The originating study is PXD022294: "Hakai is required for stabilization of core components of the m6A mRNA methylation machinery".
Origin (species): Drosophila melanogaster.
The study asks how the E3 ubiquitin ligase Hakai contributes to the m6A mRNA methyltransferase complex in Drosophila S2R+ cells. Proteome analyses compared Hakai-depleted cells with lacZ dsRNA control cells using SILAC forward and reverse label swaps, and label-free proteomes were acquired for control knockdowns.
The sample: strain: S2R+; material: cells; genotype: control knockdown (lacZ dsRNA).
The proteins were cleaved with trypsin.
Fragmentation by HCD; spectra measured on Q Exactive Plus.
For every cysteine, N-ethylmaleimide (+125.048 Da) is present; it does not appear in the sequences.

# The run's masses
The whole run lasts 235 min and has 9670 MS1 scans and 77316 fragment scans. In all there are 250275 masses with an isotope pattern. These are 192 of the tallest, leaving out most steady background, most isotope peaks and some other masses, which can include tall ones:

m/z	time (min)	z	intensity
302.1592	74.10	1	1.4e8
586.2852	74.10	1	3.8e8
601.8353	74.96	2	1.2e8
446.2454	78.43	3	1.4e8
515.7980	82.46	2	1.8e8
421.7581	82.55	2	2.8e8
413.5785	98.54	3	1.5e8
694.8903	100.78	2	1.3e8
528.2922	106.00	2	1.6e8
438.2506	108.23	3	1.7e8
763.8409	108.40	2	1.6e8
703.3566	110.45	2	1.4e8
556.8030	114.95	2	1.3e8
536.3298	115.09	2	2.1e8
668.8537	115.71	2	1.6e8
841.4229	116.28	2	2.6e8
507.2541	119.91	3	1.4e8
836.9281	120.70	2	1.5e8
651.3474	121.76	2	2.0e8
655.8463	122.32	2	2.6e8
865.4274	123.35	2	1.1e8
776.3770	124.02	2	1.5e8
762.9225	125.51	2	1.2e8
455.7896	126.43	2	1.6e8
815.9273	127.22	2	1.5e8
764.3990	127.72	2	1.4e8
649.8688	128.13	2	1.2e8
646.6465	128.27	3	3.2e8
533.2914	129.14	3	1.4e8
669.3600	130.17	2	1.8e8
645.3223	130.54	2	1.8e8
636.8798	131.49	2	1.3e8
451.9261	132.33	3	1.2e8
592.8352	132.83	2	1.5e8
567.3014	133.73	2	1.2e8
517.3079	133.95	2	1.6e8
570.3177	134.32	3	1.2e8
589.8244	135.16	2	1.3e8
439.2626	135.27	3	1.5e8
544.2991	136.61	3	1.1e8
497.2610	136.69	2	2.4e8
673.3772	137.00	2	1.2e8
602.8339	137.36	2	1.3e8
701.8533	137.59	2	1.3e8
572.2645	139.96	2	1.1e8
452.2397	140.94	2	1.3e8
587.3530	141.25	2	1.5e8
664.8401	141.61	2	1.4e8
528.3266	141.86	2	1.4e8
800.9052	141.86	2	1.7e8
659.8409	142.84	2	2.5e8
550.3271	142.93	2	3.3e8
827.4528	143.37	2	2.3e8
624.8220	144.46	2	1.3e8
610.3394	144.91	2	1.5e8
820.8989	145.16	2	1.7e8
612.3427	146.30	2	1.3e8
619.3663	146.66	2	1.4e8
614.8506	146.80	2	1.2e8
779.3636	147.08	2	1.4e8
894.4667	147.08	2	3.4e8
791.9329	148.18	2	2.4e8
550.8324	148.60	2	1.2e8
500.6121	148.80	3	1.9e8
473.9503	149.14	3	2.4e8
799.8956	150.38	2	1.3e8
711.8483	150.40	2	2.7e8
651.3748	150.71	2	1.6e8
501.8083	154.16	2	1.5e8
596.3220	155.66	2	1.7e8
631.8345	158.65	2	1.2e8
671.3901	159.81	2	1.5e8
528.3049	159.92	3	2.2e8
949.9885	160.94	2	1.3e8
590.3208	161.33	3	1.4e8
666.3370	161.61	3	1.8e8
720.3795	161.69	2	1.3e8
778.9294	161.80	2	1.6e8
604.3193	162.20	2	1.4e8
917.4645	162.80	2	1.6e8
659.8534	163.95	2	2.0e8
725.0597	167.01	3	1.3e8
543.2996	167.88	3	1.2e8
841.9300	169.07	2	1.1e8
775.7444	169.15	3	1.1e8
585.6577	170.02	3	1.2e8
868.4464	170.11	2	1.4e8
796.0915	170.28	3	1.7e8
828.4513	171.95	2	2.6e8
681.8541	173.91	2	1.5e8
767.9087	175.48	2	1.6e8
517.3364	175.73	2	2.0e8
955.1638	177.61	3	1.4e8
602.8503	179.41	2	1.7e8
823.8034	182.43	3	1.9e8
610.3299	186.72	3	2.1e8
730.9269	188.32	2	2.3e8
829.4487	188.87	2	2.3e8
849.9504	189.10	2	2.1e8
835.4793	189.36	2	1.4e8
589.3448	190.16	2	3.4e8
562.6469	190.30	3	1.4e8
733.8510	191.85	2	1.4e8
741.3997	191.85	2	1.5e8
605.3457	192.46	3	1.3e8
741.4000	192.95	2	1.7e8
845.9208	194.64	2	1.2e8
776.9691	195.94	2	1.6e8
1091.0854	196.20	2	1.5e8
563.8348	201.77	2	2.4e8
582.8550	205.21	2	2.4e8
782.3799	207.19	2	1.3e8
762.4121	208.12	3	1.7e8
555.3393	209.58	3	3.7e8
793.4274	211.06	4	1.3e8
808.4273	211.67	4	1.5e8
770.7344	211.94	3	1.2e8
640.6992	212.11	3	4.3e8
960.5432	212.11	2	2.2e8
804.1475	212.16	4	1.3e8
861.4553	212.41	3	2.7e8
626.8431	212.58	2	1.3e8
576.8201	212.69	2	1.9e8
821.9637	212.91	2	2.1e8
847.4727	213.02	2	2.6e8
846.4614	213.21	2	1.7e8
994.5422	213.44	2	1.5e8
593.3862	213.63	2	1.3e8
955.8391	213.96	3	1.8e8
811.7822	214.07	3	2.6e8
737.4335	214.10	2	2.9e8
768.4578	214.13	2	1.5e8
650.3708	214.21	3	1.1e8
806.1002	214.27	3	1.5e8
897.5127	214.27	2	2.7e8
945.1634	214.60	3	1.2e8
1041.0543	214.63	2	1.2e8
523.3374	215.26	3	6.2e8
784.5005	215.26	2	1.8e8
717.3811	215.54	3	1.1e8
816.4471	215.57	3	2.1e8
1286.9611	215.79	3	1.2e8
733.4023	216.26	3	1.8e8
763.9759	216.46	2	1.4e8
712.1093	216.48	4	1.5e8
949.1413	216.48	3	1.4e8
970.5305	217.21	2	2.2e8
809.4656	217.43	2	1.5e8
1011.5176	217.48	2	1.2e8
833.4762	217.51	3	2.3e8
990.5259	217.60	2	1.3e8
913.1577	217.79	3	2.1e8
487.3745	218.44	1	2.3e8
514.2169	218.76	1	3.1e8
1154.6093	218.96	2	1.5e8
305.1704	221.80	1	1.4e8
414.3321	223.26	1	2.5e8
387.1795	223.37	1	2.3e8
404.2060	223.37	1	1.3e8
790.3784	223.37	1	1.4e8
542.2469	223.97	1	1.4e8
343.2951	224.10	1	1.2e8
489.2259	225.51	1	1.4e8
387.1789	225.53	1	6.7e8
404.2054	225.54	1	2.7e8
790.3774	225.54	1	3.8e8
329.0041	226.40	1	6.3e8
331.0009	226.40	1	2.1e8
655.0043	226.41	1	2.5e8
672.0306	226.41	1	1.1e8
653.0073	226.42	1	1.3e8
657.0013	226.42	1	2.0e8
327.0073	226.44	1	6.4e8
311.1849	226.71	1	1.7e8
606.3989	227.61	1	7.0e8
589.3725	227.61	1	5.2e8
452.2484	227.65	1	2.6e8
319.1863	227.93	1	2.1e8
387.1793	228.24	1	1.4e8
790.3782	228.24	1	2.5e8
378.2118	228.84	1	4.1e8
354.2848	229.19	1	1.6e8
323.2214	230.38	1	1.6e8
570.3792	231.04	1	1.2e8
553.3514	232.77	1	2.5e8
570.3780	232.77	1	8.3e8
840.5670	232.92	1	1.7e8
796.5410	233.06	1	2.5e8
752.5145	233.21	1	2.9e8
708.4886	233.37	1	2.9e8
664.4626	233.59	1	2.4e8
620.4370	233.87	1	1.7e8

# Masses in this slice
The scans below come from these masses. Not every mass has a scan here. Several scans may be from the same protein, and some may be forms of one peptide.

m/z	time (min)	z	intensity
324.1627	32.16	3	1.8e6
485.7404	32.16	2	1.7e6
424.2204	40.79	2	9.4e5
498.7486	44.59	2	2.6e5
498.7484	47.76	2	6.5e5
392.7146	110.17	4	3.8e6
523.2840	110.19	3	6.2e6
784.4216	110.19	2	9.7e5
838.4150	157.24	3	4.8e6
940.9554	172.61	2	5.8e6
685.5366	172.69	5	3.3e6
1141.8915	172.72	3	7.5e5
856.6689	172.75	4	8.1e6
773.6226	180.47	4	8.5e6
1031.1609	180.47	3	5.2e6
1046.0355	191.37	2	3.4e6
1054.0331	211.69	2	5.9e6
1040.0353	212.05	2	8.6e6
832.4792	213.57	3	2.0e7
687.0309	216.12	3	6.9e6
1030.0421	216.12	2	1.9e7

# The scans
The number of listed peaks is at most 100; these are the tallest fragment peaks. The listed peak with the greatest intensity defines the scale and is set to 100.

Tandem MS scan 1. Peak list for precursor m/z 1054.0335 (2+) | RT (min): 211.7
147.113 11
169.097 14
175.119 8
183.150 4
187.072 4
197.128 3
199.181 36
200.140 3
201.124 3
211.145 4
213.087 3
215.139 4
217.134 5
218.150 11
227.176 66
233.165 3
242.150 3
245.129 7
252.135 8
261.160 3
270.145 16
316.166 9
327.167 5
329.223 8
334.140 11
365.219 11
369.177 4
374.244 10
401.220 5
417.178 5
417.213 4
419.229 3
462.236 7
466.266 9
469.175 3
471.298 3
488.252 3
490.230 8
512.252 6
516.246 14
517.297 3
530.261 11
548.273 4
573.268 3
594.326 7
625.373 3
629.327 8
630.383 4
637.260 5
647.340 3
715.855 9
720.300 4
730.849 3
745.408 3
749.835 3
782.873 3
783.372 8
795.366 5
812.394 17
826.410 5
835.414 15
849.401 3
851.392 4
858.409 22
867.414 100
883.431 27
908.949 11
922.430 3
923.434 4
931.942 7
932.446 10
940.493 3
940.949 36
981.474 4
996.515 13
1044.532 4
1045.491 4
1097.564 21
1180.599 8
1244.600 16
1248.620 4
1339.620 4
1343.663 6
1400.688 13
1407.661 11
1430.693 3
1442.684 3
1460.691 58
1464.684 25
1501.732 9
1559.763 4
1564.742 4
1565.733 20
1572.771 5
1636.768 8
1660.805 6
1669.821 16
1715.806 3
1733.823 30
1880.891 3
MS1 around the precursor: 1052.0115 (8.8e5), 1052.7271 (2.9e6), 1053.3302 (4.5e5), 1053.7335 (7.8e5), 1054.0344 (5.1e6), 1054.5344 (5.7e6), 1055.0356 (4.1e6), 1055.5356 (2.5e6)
Explained peaks: y1 (147.113), internal-PA (169.097), internal-TL-H2O (197.128), a2 (199.181), y2-H2O (200.140), y2-NH3 (201.124), internal-TL (215.139), internal-FP-CO (217.134), y2 (218.150), b2 (227.176), internal-LF-CO (233.165), internal-FP (245.129), internal-PAT-H2O (252.135), internal-LF (261.160), internal-PAT (270.145), internal-FPA (316.166), internal-PATG (327.167), y3 (365.219), b3 (374.244), internal-FPAT (417.213), y4 (466.266), internal-TGYM[Oxidation] (469.175), b4 (471.298), internal-PATGY (490.230), y5 (594.326), b6-H2O (625.373), y13++ (783.372), y6-NH3 (795.366), y6 (812.394), y15-CH4SO++ (835.414), y15-H2O++ (858.409), y15++ (867.414), y7 (883.431), y16-CH4SO++ (908.949), y16-H2O++ (931.942), y16-H2O++ isotope (932.446), y16++ (940.949), y8 (996.515), y9 (1097.564), y10-CH4SO (1180.599), y10 (1244.600), y11-CH4SO (1343.663), y12-CH4SO (1400.688), y11 (1407.661), y12 (1464.684), y13-CH4SO (1501.732), y13 (1565.733), y14-CH4SO (1572.771), y14 (1636.768), y15-CH4SO (1669.821), y15-H2O (1715.806), y15 (1733.823), y16 (1880.891)
Candidate: ILFPATGYM[Oxidation]TLAW[Dioxidation]QTFAK
Match confidence: 0.90
Next best: none in contention

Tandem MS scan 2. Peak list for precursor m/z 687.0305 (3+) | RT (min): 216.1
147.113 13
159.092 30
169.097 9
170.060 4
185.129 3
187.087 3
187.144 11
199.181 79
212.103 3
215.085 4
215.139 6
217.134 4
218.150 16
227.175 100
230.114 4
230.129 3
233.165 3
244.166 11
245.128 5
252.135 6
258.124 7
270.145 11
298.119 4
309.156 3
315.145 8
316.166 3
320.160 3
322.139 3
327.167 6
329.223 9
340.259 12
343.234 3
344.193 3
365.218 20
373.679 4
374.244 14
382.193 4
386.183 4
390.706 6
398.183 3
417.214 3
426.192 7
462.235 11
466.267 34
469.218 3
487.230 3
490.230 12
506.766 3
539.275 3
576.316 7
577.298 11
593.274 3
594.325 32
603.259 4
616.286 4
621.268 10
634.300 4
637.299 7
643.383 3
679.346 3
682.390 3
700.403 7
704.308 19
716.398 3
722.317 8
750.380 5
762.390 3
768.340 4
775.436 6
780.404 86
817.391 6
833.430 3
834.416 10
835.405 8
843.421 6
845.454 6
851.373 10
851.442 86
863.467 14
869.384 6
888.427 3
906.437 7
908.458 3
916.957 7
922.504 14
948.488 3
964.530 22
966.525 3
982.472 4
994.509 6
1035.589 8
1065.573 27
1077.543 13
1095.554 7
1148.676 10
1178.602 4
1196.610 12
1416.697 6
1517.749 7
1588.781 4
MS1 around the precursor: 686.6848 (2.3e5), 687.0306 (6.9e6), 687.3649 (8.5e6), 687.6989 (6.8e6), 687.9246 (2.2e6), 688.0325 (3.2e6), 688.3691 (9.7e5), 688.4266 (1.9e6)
Relative to scan 1, this peptide measures about 47.98 Da lighter. Shared peaks include scan 1's b2, b3, y1, y2, y3, y4 and y5. Shifted by that mass, divided by the ion's charge: scan 1's y10 to 1196.610, y12 to 1416.697, y13 to 1517.749, y14 to 1588.781, y15++ to 843.421.
Explained peaks: y1 (147.113), imm. W (159.092), internal-PA (169.097), internal-LA (185.129), internal-TL-CO (187.144), a2 (199.181), internal-QT-H2O (212.103), internal-TL (215.139), internal-FP-CO (217.134), y2 (218.150), b2 (227.175), internal-QT (230.114), internal-AW-CO (230.129), internal-FP (245.128), internal-PAT-H2O (252.135), internal-AW (258.124), internal-PAT (270.145), internal-WQ (315.145), internal-FPA (316.166), internal-TFA (320.160), internal-TGY (322.139), internal-PATG (327.167), y3 (365.218), b3 (374.244), y6-NH3++ (382.193), internal-AWQ (386.183), y6++ (390.706), internal-FPAT (417.214), y4 (466.267), internal-AWQT (487.230), internal-PATGY (490.230), y5-H2O (576.316), y5-NH3 (577.298), y5 (594.325), internal-PATGYM (621.268), b6 (643.383), b7-H2O (682.390), b7 (700.403), y6-H2O (762.390), y6 (780.404), y7-H2O (833.430), y7-NH3 (834.416), y15++ (843.421), b8-H2O (845.454), y7 (851.442), b8 (863.467), y16++ (916.957), y8 (964.530), b9 (994.509), y9 (1065.573), b10-H2O (1077.543), b10 (1095.554), y10-H2O (1178.602), y10 (1196.610), y12 (1416.697), y13 (1517.749), y14 (1588.781)
Candidate: ILFPATGYMTLAWQTFAK
Match confidence: 0.99
Next best: none in contention

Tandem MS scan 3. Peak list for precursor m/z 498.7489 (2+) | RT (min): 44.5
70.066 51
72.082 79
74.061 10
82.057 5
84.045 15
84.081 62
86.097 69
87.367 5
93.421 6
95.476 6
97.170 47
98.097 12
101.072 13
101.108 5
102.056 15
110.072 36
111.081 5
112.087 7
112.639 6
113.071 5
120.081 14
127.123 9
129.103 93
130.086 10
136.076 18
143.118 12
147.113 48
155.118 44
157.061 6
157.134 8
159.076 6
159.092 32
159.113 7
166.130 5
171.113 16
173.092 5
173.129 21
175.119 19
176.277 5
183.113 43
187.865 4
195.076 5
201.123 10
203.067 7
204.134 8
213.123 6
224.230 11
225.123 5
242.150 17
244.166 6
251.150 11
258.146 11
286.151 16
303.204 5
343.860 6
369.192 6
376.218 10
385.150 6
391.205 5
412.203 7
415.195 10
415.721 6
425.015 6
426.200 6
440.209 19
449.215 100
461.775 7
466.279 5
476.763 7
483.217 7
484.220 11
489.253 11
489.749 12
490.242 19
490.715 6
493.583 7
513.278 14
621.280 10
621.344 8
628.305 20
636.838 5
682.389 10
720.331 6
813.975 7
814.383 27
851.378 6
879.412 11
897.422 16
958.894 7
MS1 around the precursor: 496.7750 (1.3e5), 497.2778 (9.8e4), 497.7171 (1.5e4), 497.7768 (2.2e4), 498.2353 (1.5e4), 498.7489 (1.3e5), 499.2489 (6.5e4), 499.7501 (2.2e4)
Explained peaks: no ion series assigned
Candidate: no confident match

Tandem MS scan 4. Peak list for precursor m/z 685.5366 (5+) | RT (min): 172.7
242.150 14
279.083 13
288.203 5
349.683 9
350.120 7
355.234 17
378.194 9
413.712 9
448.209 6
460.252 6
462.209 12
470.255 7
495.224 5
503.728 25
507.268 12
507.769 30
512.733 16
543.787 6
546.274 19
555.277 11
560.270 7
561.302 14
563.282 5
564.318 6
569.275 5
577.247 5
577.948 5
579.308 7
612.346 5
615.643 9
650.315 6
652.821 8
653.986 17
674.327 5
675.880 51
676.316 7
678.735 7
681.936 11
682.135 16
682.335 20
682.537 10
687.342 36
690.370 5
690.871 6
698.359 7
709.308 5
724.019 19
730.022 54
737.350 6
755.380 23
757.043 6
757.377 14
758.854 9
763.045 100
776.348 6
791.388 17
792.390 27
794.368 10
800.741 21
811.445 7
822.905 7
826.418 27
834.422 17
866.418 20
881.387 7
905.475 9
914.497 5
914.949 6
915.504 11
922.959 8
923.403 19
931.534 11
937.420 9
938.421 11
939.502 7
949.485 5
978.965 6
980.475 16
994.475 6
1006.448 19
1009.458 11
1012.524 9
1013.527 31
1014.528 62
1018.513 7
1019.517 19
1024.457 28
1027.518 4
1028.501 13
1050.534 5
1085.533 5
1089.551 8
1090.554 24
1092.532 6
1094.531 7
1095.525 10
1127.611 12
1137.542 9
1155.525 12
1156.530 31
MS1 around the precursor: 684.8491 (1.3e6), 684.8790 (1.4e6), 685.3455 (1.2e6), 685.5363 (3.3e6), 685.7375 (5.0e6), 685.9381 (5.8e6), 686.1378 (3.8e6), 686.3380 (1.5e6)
Explained peaks: internal-LAG (242.150), y6++ (349.683), y7++ (378.194), y8++ (413.712), y4 (460.252), b9++ (462.209), y9++ (470.255), b10-H2O++ (503.728), b10++ (512.733), y10++ (543.787), b11-H2O++ (560.270), y5 (561.302), b5 (563.282), b11++ (569.275), y16+++ (577.948), y11++ (579.308), y17+++ (615.643), b6 (650.315), y18+++ (653.986), b13-H2O++ (674.327), prec-H2O^5 (681.936), prec-NH3^5 (682.135), prec-NH3^5 isotope (682.335), prec-NH3^5 2nd isotope (682.537), y6 (698.359), y20+++ (730.022), b7 (737.350), y7 (755.380), y14++ (758.854), y21+++ (763.045), b8 (794.368), y22+++ (800.741), y15++ (822.905), y8 (826.418), y23+++ (834.422), y16++ (866.418), y17++ (922.959), b9 (923.403), y9 (939.502), y18++ (980.475), b10-H2O (1006.448), b10 (1024.457), y20-H2O++ (1085.533), y20++ (1094.531), b11 (1137.542)
Candidate: FGKETSSGETIVEVDLSKEDDAFLAGHTIDGR
Match confidence: 0.99
Next best: none in contention

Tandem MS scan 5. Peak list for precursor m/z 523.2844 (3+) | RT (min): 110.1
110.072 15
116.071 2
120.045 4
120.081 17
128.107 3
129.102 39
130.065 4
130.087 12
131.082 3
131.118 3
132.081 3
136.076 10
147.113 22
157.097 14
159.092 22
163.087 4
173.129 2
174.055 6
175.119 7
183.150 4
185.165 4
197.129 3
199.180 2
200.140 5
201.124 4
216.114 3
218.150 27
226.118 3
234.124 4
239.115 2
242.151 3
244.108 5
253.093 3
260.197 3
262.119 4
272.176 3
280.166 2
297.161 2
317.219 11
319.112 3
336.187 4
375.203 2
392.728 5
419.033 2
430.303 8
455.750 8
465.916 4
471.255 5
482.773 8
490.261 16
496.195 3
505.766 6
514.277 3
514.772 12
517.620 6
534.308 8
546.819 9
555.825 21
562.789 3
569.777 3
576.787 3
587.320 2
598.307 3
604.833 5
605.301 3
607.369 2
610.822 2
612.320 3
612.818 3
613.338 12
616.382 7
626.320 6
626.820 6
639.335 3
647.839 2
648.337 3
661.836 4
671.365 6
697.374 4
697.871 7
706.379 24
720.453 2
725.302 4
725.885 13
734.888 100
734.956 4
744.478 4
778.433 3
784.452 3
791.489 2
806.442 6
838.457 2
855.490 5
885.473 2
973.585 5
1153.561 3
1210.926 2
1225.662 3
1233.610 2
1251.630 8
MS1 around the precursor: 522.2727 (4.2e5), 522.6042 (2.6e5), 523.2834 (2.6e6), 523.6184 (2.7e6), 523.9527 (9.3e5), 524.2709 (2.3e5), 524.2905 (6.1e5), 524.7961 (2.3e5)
Explained peaks: imm. H (110.072), a2 (129.102), y1-NH3 (130.087), y1 (147.113), b2 (157.097), imm. W (159.092), y2-H2O (200.140), y2-NH3 (201.124), internal-GW-CO (216.114), y2 (218.150), internal-HT (239.115), internal-GW (244.108), internal-DH (253.093), y3 (317.219), y4 (430.303), y11+++ (471.255), y12+++ (490.261), internal-GWDH (496.195), y9-H2O++ (546.819), y9++ (555.825), b9++ (569.777), y10++ (613.338), y5 (616.382), b10++ (626.320), b10++ isotope (626.820), y11-H2O++ (697.374), y11-NH3++ (697.871), y11++ (706.379), y12-H2O++ (725.885), y12++ (734.888), y6 (744.478), y8 (973.585), y10 (1225.662), b10-H2O (1233.610), b10 (1251.630)
Candidate: VGWDHTQKWLVAK
Match confidence: 0.99
Next best: none in contention

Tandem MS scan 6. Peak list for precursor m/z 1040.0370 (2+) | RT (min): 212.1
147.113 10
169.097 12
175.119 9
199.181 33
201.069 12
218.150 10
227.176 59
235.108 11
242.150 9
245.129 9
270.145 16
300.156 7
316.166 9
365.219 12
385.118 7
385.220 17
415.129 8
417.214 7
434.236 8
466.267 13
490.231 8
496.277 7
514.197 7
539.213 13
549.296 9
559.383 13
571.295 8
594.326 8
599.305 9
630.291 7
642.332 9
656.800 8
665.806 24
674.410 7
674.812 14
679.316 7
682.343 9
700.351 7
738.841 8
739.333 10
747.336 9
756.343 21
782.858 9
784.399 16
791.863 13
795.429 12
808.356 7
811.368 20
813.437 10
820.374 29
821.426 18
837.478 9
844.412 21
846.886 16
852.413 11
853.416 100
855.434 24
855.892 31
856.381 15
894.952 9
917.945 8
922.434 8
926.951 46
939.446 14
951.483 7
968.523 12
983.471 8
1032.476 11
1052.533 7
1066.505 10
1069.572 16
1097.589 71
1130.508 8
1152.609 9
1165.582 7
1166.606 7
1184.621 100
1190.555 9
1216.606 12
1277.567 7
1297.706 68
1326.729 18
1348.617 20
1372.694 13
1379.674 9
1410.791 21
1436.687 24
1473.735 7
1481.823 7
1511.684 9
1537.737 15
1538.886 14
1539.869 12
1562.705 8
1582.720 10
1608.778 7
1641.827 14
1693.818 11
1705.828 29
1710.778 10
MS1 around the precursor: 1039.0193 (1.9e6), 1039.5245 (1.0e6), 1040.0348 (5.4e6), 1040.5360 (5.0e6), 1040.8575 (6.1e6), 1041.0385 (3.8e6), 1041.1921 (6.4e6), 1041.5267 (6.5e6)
Against scan 2, the neutral mass is about 19.99 Da heavier. The peaks in common include that scan's b2, y1, y2, y3, y4 and y5. Moved by the same mass, divided by the ion's charge: scan 2's y10 to 1216.606, y12 to 1436.687, y13 to 1537.737, y14 to 1608.778, y15++ to 853.416.
Explained peaks: y1 (147.113), a2 (199.181), y2 (218.150), b2 (227.176), internal-PAT (270.145), internal-FPA (316.166), y3 (365.219), internal-FPAT (417.214), y4 (466.267), internal-PATGY (490.231), y5 (594.326), y6 (784.399), y15-H2O++ (844.412), y15++ (853.416), y7 (855.434), y16-CH4SO++ (894.952), y16-H2O++ (917.945), y16++ (926.951), y8 (968.523), y9-NH3 (1052.533), y9 (1069.572), y10-CH4SO (1152.609), y10 (1216.606), y12-CH4SO (1372.694), y11 (1379.674), y12 (1436.687), y13-CH4SO (1473.735), y13 (1537.737), y14 (1608.778), y15-CH4SO (1641.827), y15 (1705.828)
Candidate: ILFPATGYM[Oxidation]TLAW[Trp->Kynurenin]QTFAK
Match confidence: 0.90
Next best: none in contention

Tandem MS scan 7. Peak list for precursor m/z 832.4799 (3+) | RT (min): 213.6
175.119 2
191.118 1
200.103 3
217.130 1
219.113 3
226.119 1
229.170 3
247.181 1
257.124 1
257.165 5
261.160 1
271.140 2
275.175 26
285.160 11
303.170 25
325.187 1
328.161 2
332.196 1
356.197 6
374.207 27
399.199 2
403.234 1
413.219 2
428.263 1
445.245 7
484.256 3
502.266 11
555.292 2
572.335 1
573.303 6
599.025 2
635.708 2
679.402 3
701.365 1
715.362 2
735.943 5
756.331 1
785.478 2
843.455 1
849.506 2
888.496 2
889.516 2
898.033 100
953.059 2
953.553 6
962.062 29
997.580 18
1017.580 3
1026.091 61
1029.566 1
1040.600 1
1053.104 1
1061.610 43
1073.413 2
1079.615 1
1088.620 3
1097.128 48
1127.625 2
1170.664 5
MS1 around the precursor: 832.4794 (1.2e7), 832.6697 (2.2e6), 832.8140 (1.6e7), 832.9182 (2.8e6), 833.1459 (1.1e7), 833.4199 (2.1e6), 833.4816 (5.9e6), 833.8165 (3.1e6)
Explained peaks: y1 (175.119), internal-FA-CO (191.118), internal-AQ (200.103), internal-FA (219.113), internal-QP (226.119), internal-GAQ (257.124), internal-AAGA (271.140), a2 (275.175), b2-H2O (285.160), b2 (303.170), internal-PQV (325.187), internal-AGAQ (328.161), b3-H2O (356.197), b3 (374.207), y4 (428.263), b4 (445.245), b5-H2O (484.256), b5 (502.266), b6-H2O (555.292), y10++ (572.335), b6 (573.303), y12++ (679.402), b7 (701.365), y13++ (735.943), y14++ (785.478), y15++ (849.506), y8 (888.496), y16-NH3++ (889.516), y16++ (898.033), b18++ (953.059), y17-NH3++ (953.553), y17++ (962.062), y18++ (997.580), y19-NH3++ (1017.580), y19++ (1026.091), y20-NH3++ (1053.104), y20++ (1061.610), y21-NH3++ (1088.620), y21++ (1097.128), y22++ (1170.664)
Candidate: [Acetyl]-LFAAGAQPQVLTLVRPISYPVGR
Match confidence: 0.80
Next best: none in contention

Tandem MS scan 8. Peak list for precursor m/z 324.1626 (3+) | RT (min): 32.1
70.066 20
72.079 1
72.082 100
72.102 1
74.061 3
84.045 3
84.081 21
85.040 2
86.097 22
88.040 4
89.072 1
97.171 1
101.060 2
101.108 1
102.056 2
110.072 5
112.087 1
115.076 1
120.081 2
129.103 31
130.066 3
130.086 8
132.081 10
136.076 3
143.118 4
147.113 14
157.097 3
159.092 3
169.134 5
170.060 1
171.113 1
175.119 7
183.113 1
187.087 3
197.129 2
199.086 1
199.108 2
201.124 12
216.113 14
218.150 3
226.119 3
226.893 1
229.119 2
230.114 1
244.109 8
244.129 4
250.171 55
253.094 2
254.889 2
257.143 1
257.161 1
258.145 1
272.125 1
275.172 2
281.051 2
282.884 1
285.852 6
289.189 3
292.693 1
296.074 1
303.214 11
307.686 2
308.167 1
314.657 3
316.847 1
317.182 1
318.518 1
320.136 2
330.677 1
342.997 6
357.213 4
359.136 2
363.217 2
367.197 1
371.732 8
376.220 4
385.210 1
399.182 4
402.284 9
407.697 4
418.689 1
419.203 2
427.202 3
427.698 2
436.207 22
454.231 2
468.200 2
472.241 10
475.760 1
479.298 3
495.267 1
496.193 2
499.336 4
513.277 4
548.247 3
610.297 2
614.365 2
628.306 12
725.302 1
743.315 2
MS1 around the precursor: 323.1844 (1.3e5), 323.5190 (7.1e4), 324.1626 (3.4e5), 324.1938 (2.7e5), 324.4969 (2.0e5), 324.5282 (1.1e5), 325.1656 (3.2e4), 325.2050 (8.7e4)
Against scan 5, the neutral mass is about 597.37 Da lighter. The peaks in common include that scan's b2 and y1. Shifted by that mass, divided by the ion's charge: that scan's y8 to 376.220 (y3 here), y9++ to 257.143 (y4++ here), y10 to 628.306 (y5 here), y10++ to 314.657 (y5++ here), y11++ to 407.697 (y6++ here).
Explained peaks: imm. V (72.082), y1++ (74.061), imm. Q-NH3 (84.045), imm. K-NH3 (84.081), imm. D (88.040), imm. K (101.108), imm. H (110.072), a2 (129.103), y1-NH3 (130.086), y1 (147.113), b2 (157.097), imm. W (159.092), internal-GW-CO (216.113), internal-TQ (230.114), internal-GW (244.109), internal-DH (253.094), y4++ (257.143), y2-H2O (257.161), y2-NH3 (258.145), y2 (275.172), y5++ (314.657), internal-GWD (359.136), y3 (376.220), y6-NH3++ (399.182), y6++ (407.697), y7-H2O++ (427.202), y7-NH3++ (427.698), y7++ (436.207), y4-H2O (495.267), internal-GWDH (496.193), y4 (513.277), y5-H2O (610.297), y5 (628.306)
Candidate: VGWDHTQK
Match confidence: 0.99
Next best: none in contention
Likely also present: DLKDPVKR (3+, m/z 324.19): y1 (175.119), b2 (229.119), y2 (303.214), b3 (357.213), y3 (402.284), b4 (472.241), y4 (499.336), y5 (614.365)

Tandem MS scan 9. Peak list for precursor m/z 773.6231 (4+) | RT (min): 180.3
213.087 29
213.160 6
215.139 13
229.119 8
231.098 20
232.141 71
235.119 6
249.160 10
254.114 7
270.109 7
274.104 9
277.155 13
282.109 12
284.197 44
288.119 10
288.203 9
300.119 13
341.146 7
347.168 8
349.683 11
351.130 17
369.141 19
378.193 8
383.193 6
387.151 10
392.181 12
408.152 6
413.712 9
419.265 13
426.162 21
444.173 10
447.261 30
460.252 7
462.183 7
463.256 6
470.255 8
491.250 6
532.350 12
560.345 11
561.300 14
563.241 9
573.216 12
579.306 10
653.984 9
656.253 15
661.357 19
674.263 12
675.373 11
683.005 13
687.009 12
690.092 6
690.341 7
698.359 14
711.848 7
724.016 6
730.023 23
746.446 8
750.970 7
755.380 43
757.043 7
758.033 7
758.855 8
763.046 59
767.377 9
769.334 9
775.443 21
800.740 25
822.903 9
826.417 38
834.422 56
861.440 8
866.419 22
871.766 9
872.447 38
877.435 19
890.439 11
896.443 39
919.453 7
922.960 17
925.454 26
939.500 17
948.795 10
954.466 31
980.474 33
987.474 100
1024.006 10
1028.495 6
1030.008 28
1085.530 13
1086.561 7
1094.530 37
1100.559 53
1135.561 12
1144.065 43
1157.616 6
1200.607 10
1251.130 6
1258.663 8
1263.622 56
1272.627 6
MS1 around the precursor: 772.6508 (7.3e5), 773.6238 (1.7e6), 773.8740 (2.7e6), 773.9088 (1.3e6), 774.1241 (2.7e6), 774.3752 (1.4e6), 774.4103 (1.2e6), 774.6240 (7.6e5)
Against scan 4, the neutral mass is about 332.18 Da lighter. The peaks in common include scan 4's y17++, y18++, y18+++, y20++, y20+++, y21+++, y22+++ and y23+++. Shifted by that mass: that scan's b5 to 231.098 (b2 here), b8 to 462.183 (b5 here).
Explained peaks: b2-H2O (213.087), internal-IV (213.160), internal-TI (215.139), internal-VE (229.119), b2 (231.098), y2 (232.141), internal-GET-H2O (270.109), internal-SGE (274.104), internal-GET (288.119), b3-H2O (300.119), y3 (347.168), y6++ (349.683), y7++ (378.193), b4-H2O (387.151), y8++ (413.712), b5-H2O (444.173), y4 (460.252), b5 (462.183), y9++ (470.255), y5 (561.300), b6-H2O (573.216), y11++ (579.306), y18+++ (653.984), b7-H2O (674.263), y19+++ (687.009), y6 (698.359), y20+++ (730.023), y7 (755.380), y14++ (758.855), y21+++ (763.046), y22+++ (800.740), y15++ (822.903), y8 (826.417), y23+++ (834.422), y16++ (866.419), y24+++ (877.435), y25+++ (896.443), y17++ (922.960), y26+++ (925.454), y9 (939.500), y27+++ (954.466), y18++ (980.474), y19++ (1030.008), y20-H2O++ (1085.530), y10 (1086.561), y20++ (1094.530), y21-NH3++ (1135.561), y21++ (1144.065), y11 (1157.616), y22++ (1200.607), y23++ (1251.130), y12 (1272.627)
Candidate: ETSSGETIVEVDLSKEDDAFLAGHTIDGR
Match confidence: 0.99
Next best: none in contention

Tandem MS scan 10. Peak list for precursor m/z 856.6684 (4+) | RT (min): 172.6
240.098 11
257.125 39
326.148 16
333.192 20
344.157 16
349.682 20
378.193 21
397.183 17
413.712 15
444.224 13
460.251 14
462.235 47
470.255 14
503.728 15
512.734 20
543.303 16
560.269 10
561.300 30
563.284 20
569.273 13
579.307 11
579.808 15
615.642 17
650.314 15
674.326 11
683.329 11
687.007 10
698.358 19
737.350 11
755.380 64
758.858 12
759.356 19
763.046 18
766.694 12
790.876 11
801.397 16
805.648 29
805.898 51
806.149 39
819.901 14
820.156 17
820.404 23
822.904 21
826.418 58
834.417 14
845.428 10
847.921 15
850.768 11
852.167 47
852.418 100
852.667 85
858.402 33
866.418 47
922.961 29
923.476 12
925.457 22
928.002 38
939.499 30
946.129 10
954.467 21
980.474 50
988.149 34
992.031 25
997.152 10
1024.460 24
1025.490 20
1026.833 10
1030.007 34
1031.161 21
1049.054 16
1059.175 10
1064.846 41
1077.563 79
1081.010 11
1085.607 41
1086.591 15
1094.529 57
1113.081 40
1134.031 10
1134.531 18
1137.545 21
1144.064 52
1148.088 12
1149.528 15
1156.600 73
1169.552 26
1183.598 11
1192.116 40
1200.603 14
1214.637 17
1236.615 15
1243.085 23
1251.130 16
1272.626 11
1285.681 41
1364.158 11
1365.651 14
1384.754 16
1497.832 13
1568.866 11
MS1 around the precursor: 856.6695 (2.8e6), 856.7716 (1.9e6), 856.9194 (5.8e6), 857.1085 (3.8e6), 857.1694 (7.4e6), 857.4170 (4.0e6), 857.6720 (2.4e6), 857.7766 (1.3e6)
The same neutral mass as scan 4, at another charge and at about the same time. Shared peaks include scan 4's y15++, y16++, y17++, y17+++, y18++, y20++, y21+++ and y23+++.
Explained peaks: b3 (333.192), y6++ (349.682), y7++ (378.193), y8++ (413.712), b4-H2O (444.224), y4 (460.251), b4 (462.235), y9++ (470.255), b10-H2O++ (503.728), b10++ (512.734), b11-H2O++ (560.269), y5 (561.300), b5 (563.284), b11++ (569.273), y11++ (579.307), y11++ isotope (579.808), y17+++ (615.642), b6 (650.314), b13-H2O++ (674.326), b13++ (683.329), y19+++ (687.007), y6 (698.358), b7 (737.350), y7 (755.380), y14++ (758.858), y14++ isotope (759.356), y21+++ (763.046), y30++++ (805.648), y30++++ isotope (805.898), y30++++ 2nd isotope (806.149), y31++++ (819.901), y31++++ isotope (820.156), y31++++ 2nd isotope (820.404), y15++ (822.904), y8 (826.418), y23+++ (834.417), prec-H2O++++ (852.167), prec-NH3++++ (852.418), prec-NH3++++ isotope (852.667), y16++ (866.418), y17++ (922.961), y26+++ (925.457), y9 (939.499), y18++ (980.474), y28+++ (988.149), b10 (1024.460), y19++ (1030.007), y29+++ (1031.161), b30+++ (1064.846), y20++ (1094.529), b21++ (1134.031), b21++ isotope (1134.531), b11 (1137.545), y21++ (1144.064), b22++ (1169.552), y22++ (1200.603), b12 (1236.615), b23++ (1243.085), y23++ (1251.130), y12 (1272.626), b13 (1365.651)
Candidate: FGKETSSGETIVEVDLSKEDDAFLAGHTIDGR
Match confidence: 0.99
Next best: none in contention
Likely also present: NAASAGNGAGSAAALVAEPEGIWKEVK (3+, m/z 856.77): b3 (257.125), b4 (344.157), y10 (1214.637), y11 (1285.681), y12 (1384.754), y13 (1497.832), y14 (1568.866)

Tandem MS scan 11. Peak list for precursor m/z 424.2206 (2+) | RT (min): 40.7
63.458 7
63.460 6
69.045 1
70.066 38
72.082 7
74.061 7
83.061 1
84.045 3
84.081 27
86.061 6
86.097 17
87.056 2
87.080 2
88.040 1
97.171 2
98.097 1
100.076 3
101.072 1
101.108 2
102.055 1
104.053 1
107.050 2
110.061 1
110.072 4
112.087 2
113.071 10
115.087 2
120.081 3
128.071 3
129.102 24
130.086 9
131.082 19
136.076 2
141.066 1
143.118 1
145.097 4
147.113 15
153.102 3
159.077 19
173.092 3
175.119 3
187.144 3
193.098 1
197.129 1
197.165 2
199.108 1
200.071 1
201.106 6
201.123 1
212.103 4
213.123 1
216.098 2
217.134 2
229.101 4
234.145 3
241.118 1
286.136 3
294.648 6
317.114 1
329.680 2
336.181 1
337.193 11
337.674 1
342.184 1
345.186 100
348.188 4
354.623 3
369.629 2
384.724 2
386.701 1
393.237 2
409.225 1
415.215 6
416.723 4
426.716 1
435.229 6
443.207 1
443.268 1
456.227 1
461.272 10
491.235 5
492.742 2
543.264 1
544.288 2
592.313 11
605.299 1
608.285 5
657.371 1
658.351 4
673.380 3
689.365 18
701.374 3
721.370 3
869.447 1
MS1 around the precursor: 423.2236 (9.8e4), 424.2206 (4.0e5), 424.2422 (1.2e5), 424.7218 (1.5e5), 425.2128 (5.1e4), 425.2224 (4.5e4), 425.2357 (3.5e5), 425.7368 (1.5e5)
Explained peaks: imm. P (70.066), imm. T (74.061), imm. K-NH3 (84.081), imm. L/I (86.097), imm. N (87.056), imm. K (101.108), imm. M (104.053), y1-H2O (129.102), y1-NH3 (130.086), a2 (131.082), b2-H2O (141.066), y1 (147.113), b2 (159.077), internal-TP (199.108), internal-PM-CO (201.106), internal-PM (229.101), y2 (234.145), y6-H2O++ (336.181), internal-PML (342.184), y6++ (345.186), y3 (348.188), y7-H2O++ (386.701), prec-H2O++ (415.215), internal-PMLN (456.227), y4 (461.272), internal-PMLNS (543.264), y5 (592.313), y6 (689.365)
Candidate: GTPMLNSK
Match confidence: 0.99
Next best: none in contention

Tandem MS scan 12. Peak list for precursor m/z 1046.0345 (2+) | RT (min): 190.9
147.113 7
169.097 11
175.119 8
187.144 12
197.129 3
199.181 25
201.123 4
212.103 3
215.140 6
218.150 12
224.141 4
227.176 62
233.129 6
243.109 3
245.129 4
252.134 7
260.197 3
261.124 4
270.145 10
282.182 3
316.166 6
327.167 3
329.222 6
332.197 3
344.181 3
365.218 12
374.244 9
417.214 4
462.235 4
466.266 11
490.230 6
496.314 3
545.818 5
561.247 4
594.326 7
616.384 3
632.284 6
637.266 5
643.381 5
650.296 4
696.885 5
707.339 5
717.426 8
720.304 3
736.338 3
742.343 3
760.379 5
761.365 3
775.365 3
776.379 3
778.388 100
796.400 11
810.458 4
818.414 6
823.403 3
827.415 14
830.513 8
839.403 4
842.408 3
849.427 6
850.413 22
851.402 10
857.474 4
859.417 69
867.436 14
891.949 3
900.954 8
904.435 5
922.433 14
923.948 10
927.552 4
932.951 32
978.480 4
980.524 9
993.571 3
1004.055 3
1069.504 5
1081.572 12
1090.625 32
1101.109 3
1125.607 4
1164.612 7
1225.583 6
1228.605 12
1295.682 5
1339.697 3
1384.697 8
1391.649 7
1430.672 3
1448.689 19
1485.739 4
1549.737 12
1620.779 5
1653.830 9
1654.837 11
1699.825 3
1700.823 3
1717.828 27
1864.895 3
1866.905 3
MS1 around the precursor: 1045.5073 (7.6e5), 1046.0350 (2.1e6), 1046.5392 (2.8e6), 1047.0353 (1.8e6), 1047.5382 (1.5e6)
Compared with scan 6, this peptide measures about 11.99 Da heavier. The peaks in common include that scan's b2, y1, y2, y3, y4 and y5. Moved by the same mass: scan 6's y6 to 796.400, y7 to 867.436, y8 to 980.524, y9 to 1081.572, y10 to 1228.605.
Explained peaks: y1 (147.113), internal-PA (169.097), internal-TL-CO (187.144), internal-TL-H2O (197.129), a2 (199.181), y2-NH3 (201.123), internal-TL (215.140), y2 (218.150), b2 (227.176), internal-FP (245.129), internal-PAT-H2O (252.134), internal-PAT (270.145), internal-FPA (316.166), internal-PATG (327.167), y3 (365.218), b3 (374.244), internal-FPAT (417.214), y4 (466.266), internal-PATGY (490.230), y5 (594.326), internal-PATGYM[Oxidation] (637.266), b6 (643.381), y13++ (775.365), y6-H2O (778.388), y6 (796.400), y15-CH4SO++ (827.415), y7-H2O (849.427), y7-NH3 (850.413), y15++ (859.417), y7 (867.436), y16-CH4SO++ (900.954), y16-H2O++ (923.948), y16++ (932.951), y8 (980.524), y9 (1081.572), y10-CH4SO (1164.612), y10 (1228.605), b12 (1295.682), y12-CH4SO (1384.697), y12-H2O (1430.672), y12 (1448.689), y13-CH4SO (1485.739), y13 (1549.737), y14 (1620.779), y15-CH4SO (1653.830), y15-CH4SO isotope (1654.837), y15-H2O (1699.825), y15-H2O isotope (1700.823), y15 (1717.828), y16 (1864.895)
Candidate: ILFPATGYM[Oxidation]TLAW[Oxidation]QTFAK
Match confidence: 0.90
Next best: none in contention

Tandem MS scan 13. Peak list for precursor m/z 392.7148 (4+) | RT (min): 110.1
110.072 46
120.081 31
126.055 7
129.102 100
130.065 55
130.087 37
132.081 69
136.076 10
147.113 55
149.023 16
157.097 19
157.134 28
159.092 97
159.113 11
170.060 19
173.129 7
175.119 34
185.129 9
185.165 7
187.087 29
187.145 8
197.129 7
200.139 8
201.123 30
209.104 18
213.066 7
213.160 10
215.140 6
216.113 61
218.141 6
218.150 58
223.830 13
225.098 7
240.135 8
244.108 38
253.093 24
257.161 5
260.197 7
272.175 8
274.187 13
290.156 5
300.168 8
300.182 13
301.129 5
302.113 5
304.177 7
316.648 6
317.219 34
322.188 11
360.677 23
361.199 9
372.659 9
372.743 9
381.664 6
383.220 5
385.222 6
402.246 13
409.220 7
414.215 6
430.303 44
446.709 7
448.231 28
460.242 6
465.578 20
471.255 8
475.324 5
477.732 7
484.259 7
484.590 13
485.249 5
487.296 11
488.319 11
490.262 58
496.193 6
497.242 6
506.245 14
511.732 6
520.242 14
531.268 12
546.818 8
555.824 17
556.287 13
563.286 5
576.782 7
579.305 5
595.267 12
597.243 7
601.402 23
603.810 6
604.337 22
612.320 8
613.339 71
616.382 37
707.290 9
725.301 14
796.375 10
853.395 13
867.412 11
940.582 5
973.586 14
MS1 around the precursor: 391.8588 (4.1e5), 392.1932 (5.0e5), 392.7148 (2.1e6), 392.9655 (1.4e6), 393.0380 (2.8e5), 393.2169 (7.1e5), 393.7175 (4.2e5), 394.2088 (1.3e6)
Same neutral mass as scan 5, in a different charge state and at about the same time. The peaks in common include scan 5's y3, y4, y5, y8, y9++, y10++, y11+++ and y12+++.
Explained peaks: imm. H (110.072), a2 (129.102), y1-NH3 (130.087), y1 (147.113), b2 (157.097), imm. W (159.092), y3++ (159.113), internal-LV-CO (185.165), y2-H2O (200.139), y2-NH3 (201.123), internal-LV (213.160), internal-GW-CO (216.113), y2 (218.150), internal-DH-CO (225.098), internal-GW (244.108), internal-DH (253.093), internal-QK (257.161), y5-NH3++ (300.182), internal-WD (302.113), y3 (317.219), y6++ (372.743), y4 (430.303), y11+++ (471.255), y8++ (487.296), y12+++ (490.262), internal-GWDH (496.193), y9-H2O++ (546.818), y9++ (555.824), b5 (595.267), y10-H2O++ (604.337), y10++ (613.339), y5 (616.382), y8 (973.586)
Candidate: VGWDHTQKWLVAK
Match confidence: 0.99
Next best: none in contention

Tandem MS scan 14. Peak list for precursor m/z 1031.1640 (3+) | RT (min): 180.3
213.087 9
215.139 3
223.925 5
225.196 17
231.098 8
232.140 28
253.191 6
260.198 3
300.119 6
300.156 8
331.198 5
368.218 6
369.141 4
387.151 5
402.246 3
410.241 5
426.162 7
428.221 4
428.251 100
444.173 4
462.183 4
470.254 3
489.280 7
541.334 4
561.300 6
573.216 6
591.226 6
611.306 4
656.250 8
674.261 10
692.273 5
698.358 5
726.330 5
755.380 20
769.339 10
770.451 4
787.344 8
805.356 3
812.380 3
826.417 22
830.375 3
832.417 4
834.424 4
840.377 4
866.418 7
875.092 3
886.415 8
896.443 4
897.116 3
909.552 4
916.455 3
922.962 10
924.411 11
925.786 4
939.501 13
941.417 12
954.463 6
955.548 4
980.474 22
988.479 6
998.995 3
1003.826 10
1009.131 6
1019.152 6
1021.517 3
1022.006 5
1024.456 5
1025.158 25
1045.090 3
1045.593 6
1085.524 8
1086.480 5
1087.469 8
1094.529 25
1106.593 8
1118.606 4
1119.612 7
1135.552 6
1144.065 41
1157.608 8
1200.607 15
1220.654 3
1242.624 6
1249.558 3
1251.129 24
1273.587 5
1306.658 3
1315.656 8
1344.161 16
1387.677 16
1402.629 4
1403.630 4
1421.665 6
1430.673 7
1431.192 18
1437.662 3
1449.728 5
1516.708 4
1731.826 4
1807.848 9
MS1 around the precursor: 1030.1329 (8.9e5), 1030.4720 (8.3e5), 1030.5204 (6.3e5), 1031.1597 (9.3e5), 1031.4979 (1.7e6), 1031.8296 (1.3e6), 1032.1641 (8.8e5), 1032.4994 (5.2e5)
The same neutral mass as scan 9, in a different charge state and at about the same time. Shared peaks include scan 9's y16++, y17++, y18++, y20++, y21++, y22++, y23++ and y27+++.
Explained peaks: b2-H2O (213.087), internal-TI (215.139), b2 (231.098), y2 (232.140), b3-H2O (300.119), b4-H2O (387.151), b5-H2O (444.173), b5 (462.183), y9++ (470.254), y5 (561.300), b6-H2O (573.216), b6 (591.226), b7-H2O (674.261), b7 (692.273), y6 (698.358), y7 (755.380), b8-H2O (787.344), b8 (805.356), y8 (826.417), y16++ (866.418), b9-H2O (886.415), y17++ (922.962), y9 (939.501), y27+++ (954.463), y18++ (980.474), prec-H2O+++ (1025.158), y20-H2O++ (1085.524), y20++ (1094.529), y21-NH3++ (1135.552), y21++ (1144.065), y11 (1157.608), y22++ (1200.607), y23-NH3++ (1242.624), y23++ (1251.129), y24++ (1315.656), y25++ (1344.161), b27-H2O++ (1421.665), b27++ (1430.673), y27++ (1431.192), y14 (1516.708), y16 (1731.826)
Candidate: ETSSGETIVEVDLSKEDDAFLAGHTIDGR
Match confidence: 0.99
Next best: none in contention

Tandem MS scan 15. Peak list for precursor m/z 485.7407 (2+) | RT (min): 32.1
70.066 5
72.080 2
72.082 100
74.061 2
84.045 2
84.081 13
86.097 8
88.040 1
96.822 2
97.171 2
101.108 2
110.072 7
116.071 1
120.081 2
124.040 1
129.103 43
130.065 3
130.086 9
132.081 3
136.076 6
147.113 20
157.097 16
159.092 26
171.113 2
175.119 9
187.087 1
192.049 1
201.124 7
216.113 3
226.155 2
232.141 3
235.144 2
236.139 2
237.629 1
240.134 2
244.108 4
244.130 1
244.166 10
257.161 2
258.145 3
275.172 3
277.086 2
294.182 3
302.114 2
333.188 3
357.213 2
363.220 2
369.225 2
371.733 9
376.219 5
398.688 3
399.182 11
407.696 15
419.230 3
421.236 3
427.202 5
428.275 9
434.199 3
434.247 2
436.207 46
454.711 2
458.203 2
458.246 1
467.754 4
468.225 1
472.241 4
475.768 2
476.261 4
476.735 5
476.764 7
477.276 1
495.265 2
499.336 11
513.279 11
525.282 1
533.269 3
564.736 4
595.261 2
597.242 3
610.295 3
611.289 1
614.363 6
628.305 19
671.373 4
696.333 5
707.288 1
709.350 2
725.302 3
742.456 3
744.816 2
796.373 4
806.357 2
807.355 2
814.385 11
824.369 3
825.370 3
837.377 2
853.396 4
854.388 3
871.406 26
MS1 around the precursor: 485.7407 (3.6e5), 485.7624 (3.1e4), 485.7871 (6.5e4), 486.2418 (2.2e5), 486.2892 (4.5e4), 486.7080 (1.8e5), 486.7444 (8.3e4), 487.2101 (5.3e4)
Same neutral mass as scan 8, at another charge and at about the same time. Recurring here: scan 8's b2, y1, y2, y3, y4, y5, y6++ and y7++.
Explained peaks: imm. V (72.080), imm. T (74.061), imm. Q-NH3 (84.045), imm. K-NH3 (84.081), imm. D (88.040), imm. K (101.108), imm. H (110.072), a2 (129.103), y1-NH3 (130.086), y1 (147.113), b2 (157.097), imm. W (159.092), internal-GW-CO (216.113), internal-GW (244.108), y2-H2O (257.161), y2-NH3 (258.145), y2 (275.172), internal-WD (302.114), y3 (376.219), y6-H2O++ (398.688), y6-NH3++ (399.182), y6++ (407.696), y7-H2O++ (427.202), y7++ (436.207), b4 (458.203), prec-H2O++ (476.735), y4-H2O (495.265), y4 (513.279), b5 (595.261), y5-H2O (610.295), y5 (628.305), y6-H2O (796.373), b7-H2O (806.357), y6 (814.385), b7 (824.369), b7 isotope (825.370), y7-H2O (853.396), y7-NH3 (854.388), y7 (871.406)
Candidate: VGWDHTQK
Match confidence: 0.99
Next best: none in contention
Likely also present: DLKDPVKR (2+, m/z 485.79): y1 (175.119), b3 (357.213), b4 (472.241), y4 (499.336), y5 (614.363), y6 (742.456)

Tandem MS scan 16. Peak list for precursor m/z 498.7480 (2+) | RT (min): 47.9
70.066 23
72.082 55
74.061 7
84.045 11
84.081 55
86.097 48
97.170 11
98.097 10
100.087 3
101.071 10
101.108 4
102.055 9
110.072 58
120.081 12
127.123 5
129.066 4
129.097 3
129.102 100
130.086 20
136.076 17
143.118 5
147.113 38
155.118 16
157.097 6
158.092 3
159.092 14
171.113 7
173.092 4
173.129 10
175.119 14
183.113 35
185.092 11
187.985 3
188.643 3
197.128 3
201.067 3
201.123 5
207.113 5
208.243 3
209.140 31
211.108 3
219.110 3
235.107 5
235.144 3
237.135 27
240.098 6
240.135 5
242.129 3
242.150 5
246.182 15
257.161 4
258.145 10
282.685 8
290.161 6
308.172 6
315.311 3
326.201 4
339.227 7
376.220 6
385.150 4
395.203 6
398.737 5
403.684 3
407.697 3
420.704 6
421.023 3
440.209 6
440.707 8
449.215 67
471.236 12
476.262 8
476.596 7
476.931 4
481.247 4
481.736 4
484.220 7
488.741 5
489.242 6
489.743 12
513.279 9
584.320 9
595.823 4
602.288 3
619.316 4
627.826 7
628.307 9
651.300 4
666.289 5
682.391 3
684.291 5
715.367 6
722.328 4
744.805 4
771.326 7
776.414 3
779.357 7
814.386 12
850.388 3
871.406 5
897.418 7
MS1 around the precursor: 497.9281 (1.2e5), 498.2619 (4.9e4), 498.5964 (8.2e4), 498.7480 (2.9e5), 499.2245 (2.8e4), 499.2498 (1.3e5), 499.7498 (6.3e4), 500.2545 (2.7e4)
Explained peaks: imm. V (72.082), imm. T (74.061), imm. Q-NH3 (84.045), imm. K-NH3 (84.081), a1 (98.097), imm. Q (101.071), imm. K (101.108), imm. H (110.072), y1-H2O (129.102), y1-NH3 (130.086), y1 (147.113), a2 (155.118), imm. W (159.092), b2 (183.113), y2-H2O (257.161), y2-NH3 (258.145), y3 (376.220), y6++ (407.697), b4 (484.220), prec-H2O++ (489.743), y4 (513.279), y5 (628.307), b6 (722.328), y6 (814.386), b7 (850.388), y7 (871.406)
Candidate: [Delta:H(2)C(2)]-VGWDHTQK
Match confidence: 0.40
Next best: none in contention

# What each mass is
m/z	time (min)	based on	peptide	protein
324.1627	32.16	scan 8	VGWDHTQK	FASN1
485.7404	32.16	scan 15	VGWDHTQK	FASN1
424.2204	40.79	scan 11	GTPMLNSK	FASN1
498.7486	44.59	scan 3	unassigned	-
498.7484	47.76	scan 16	[Delta:H(2)C(2)]-VGWDHTQK (only a guess)	FASN1, if the peptide is right
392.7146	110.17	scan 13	VGWDHTQKWLVAK	FASN1
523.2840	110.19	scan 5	VGWDHTQKWLVAK	FASN1
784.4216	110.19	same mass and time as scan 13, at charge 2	VGWDHTQKWLVAK	FASN1
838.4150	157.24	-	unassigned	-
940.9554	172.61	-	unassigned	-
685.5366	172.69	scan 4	FGKETSSGETIVEVDLSKEDDAFLAGHTIDGR	FASN1
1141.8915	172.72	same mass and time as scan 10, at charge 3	FGKETSSGETIVEVDLSKEDDAFLAGHTIDGR	FASN1
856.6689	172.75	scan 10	FGKETSSGETIVEVDLSKEDDAFLAGHTIDGR	FASN1
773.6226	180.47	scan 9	ETSSGETIVEVDLSKEDDAFLAGHTIDGR	FASN1
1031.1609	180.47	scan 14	ETSSGETIVEVDLSKEDDAFLAGHTIDGR	FASN1
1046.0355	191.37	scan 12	ILFPATGYM[Oxidation]TLAW[Oxidation]QTFAK	FASN1
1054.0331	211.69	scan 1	ILFPATGYM[Oxidation]TLAW[Dioxidation]QTFAK	FASN1
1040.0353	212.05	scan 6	ILFPATGYM[Oxidation]TLAW[Trp->Kynurenin]QTFAK	FASN1
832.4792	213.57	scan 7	[Acetyl]-LFAAGAQPQVLTLVRPISYPVGR (uncertain)	FASN1, if the peptide is right
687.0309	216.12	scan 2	ILFPATGYMTLAWQTFAK	FASN1
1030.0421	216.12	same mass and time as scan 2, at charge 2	ILFPATGYMTLAWQTFAK	FASN1

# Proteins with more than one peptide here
- Scans 1, 2, 4, 5, 6, 8, 9, 10, 11, 12, 13, 14 and 15: 6 peptides of Fatty acid synthase (FASN1, B7Z001). These scans cover residues 966-1036 of its 2540 residues. Scans 7 and 16 may belong here too.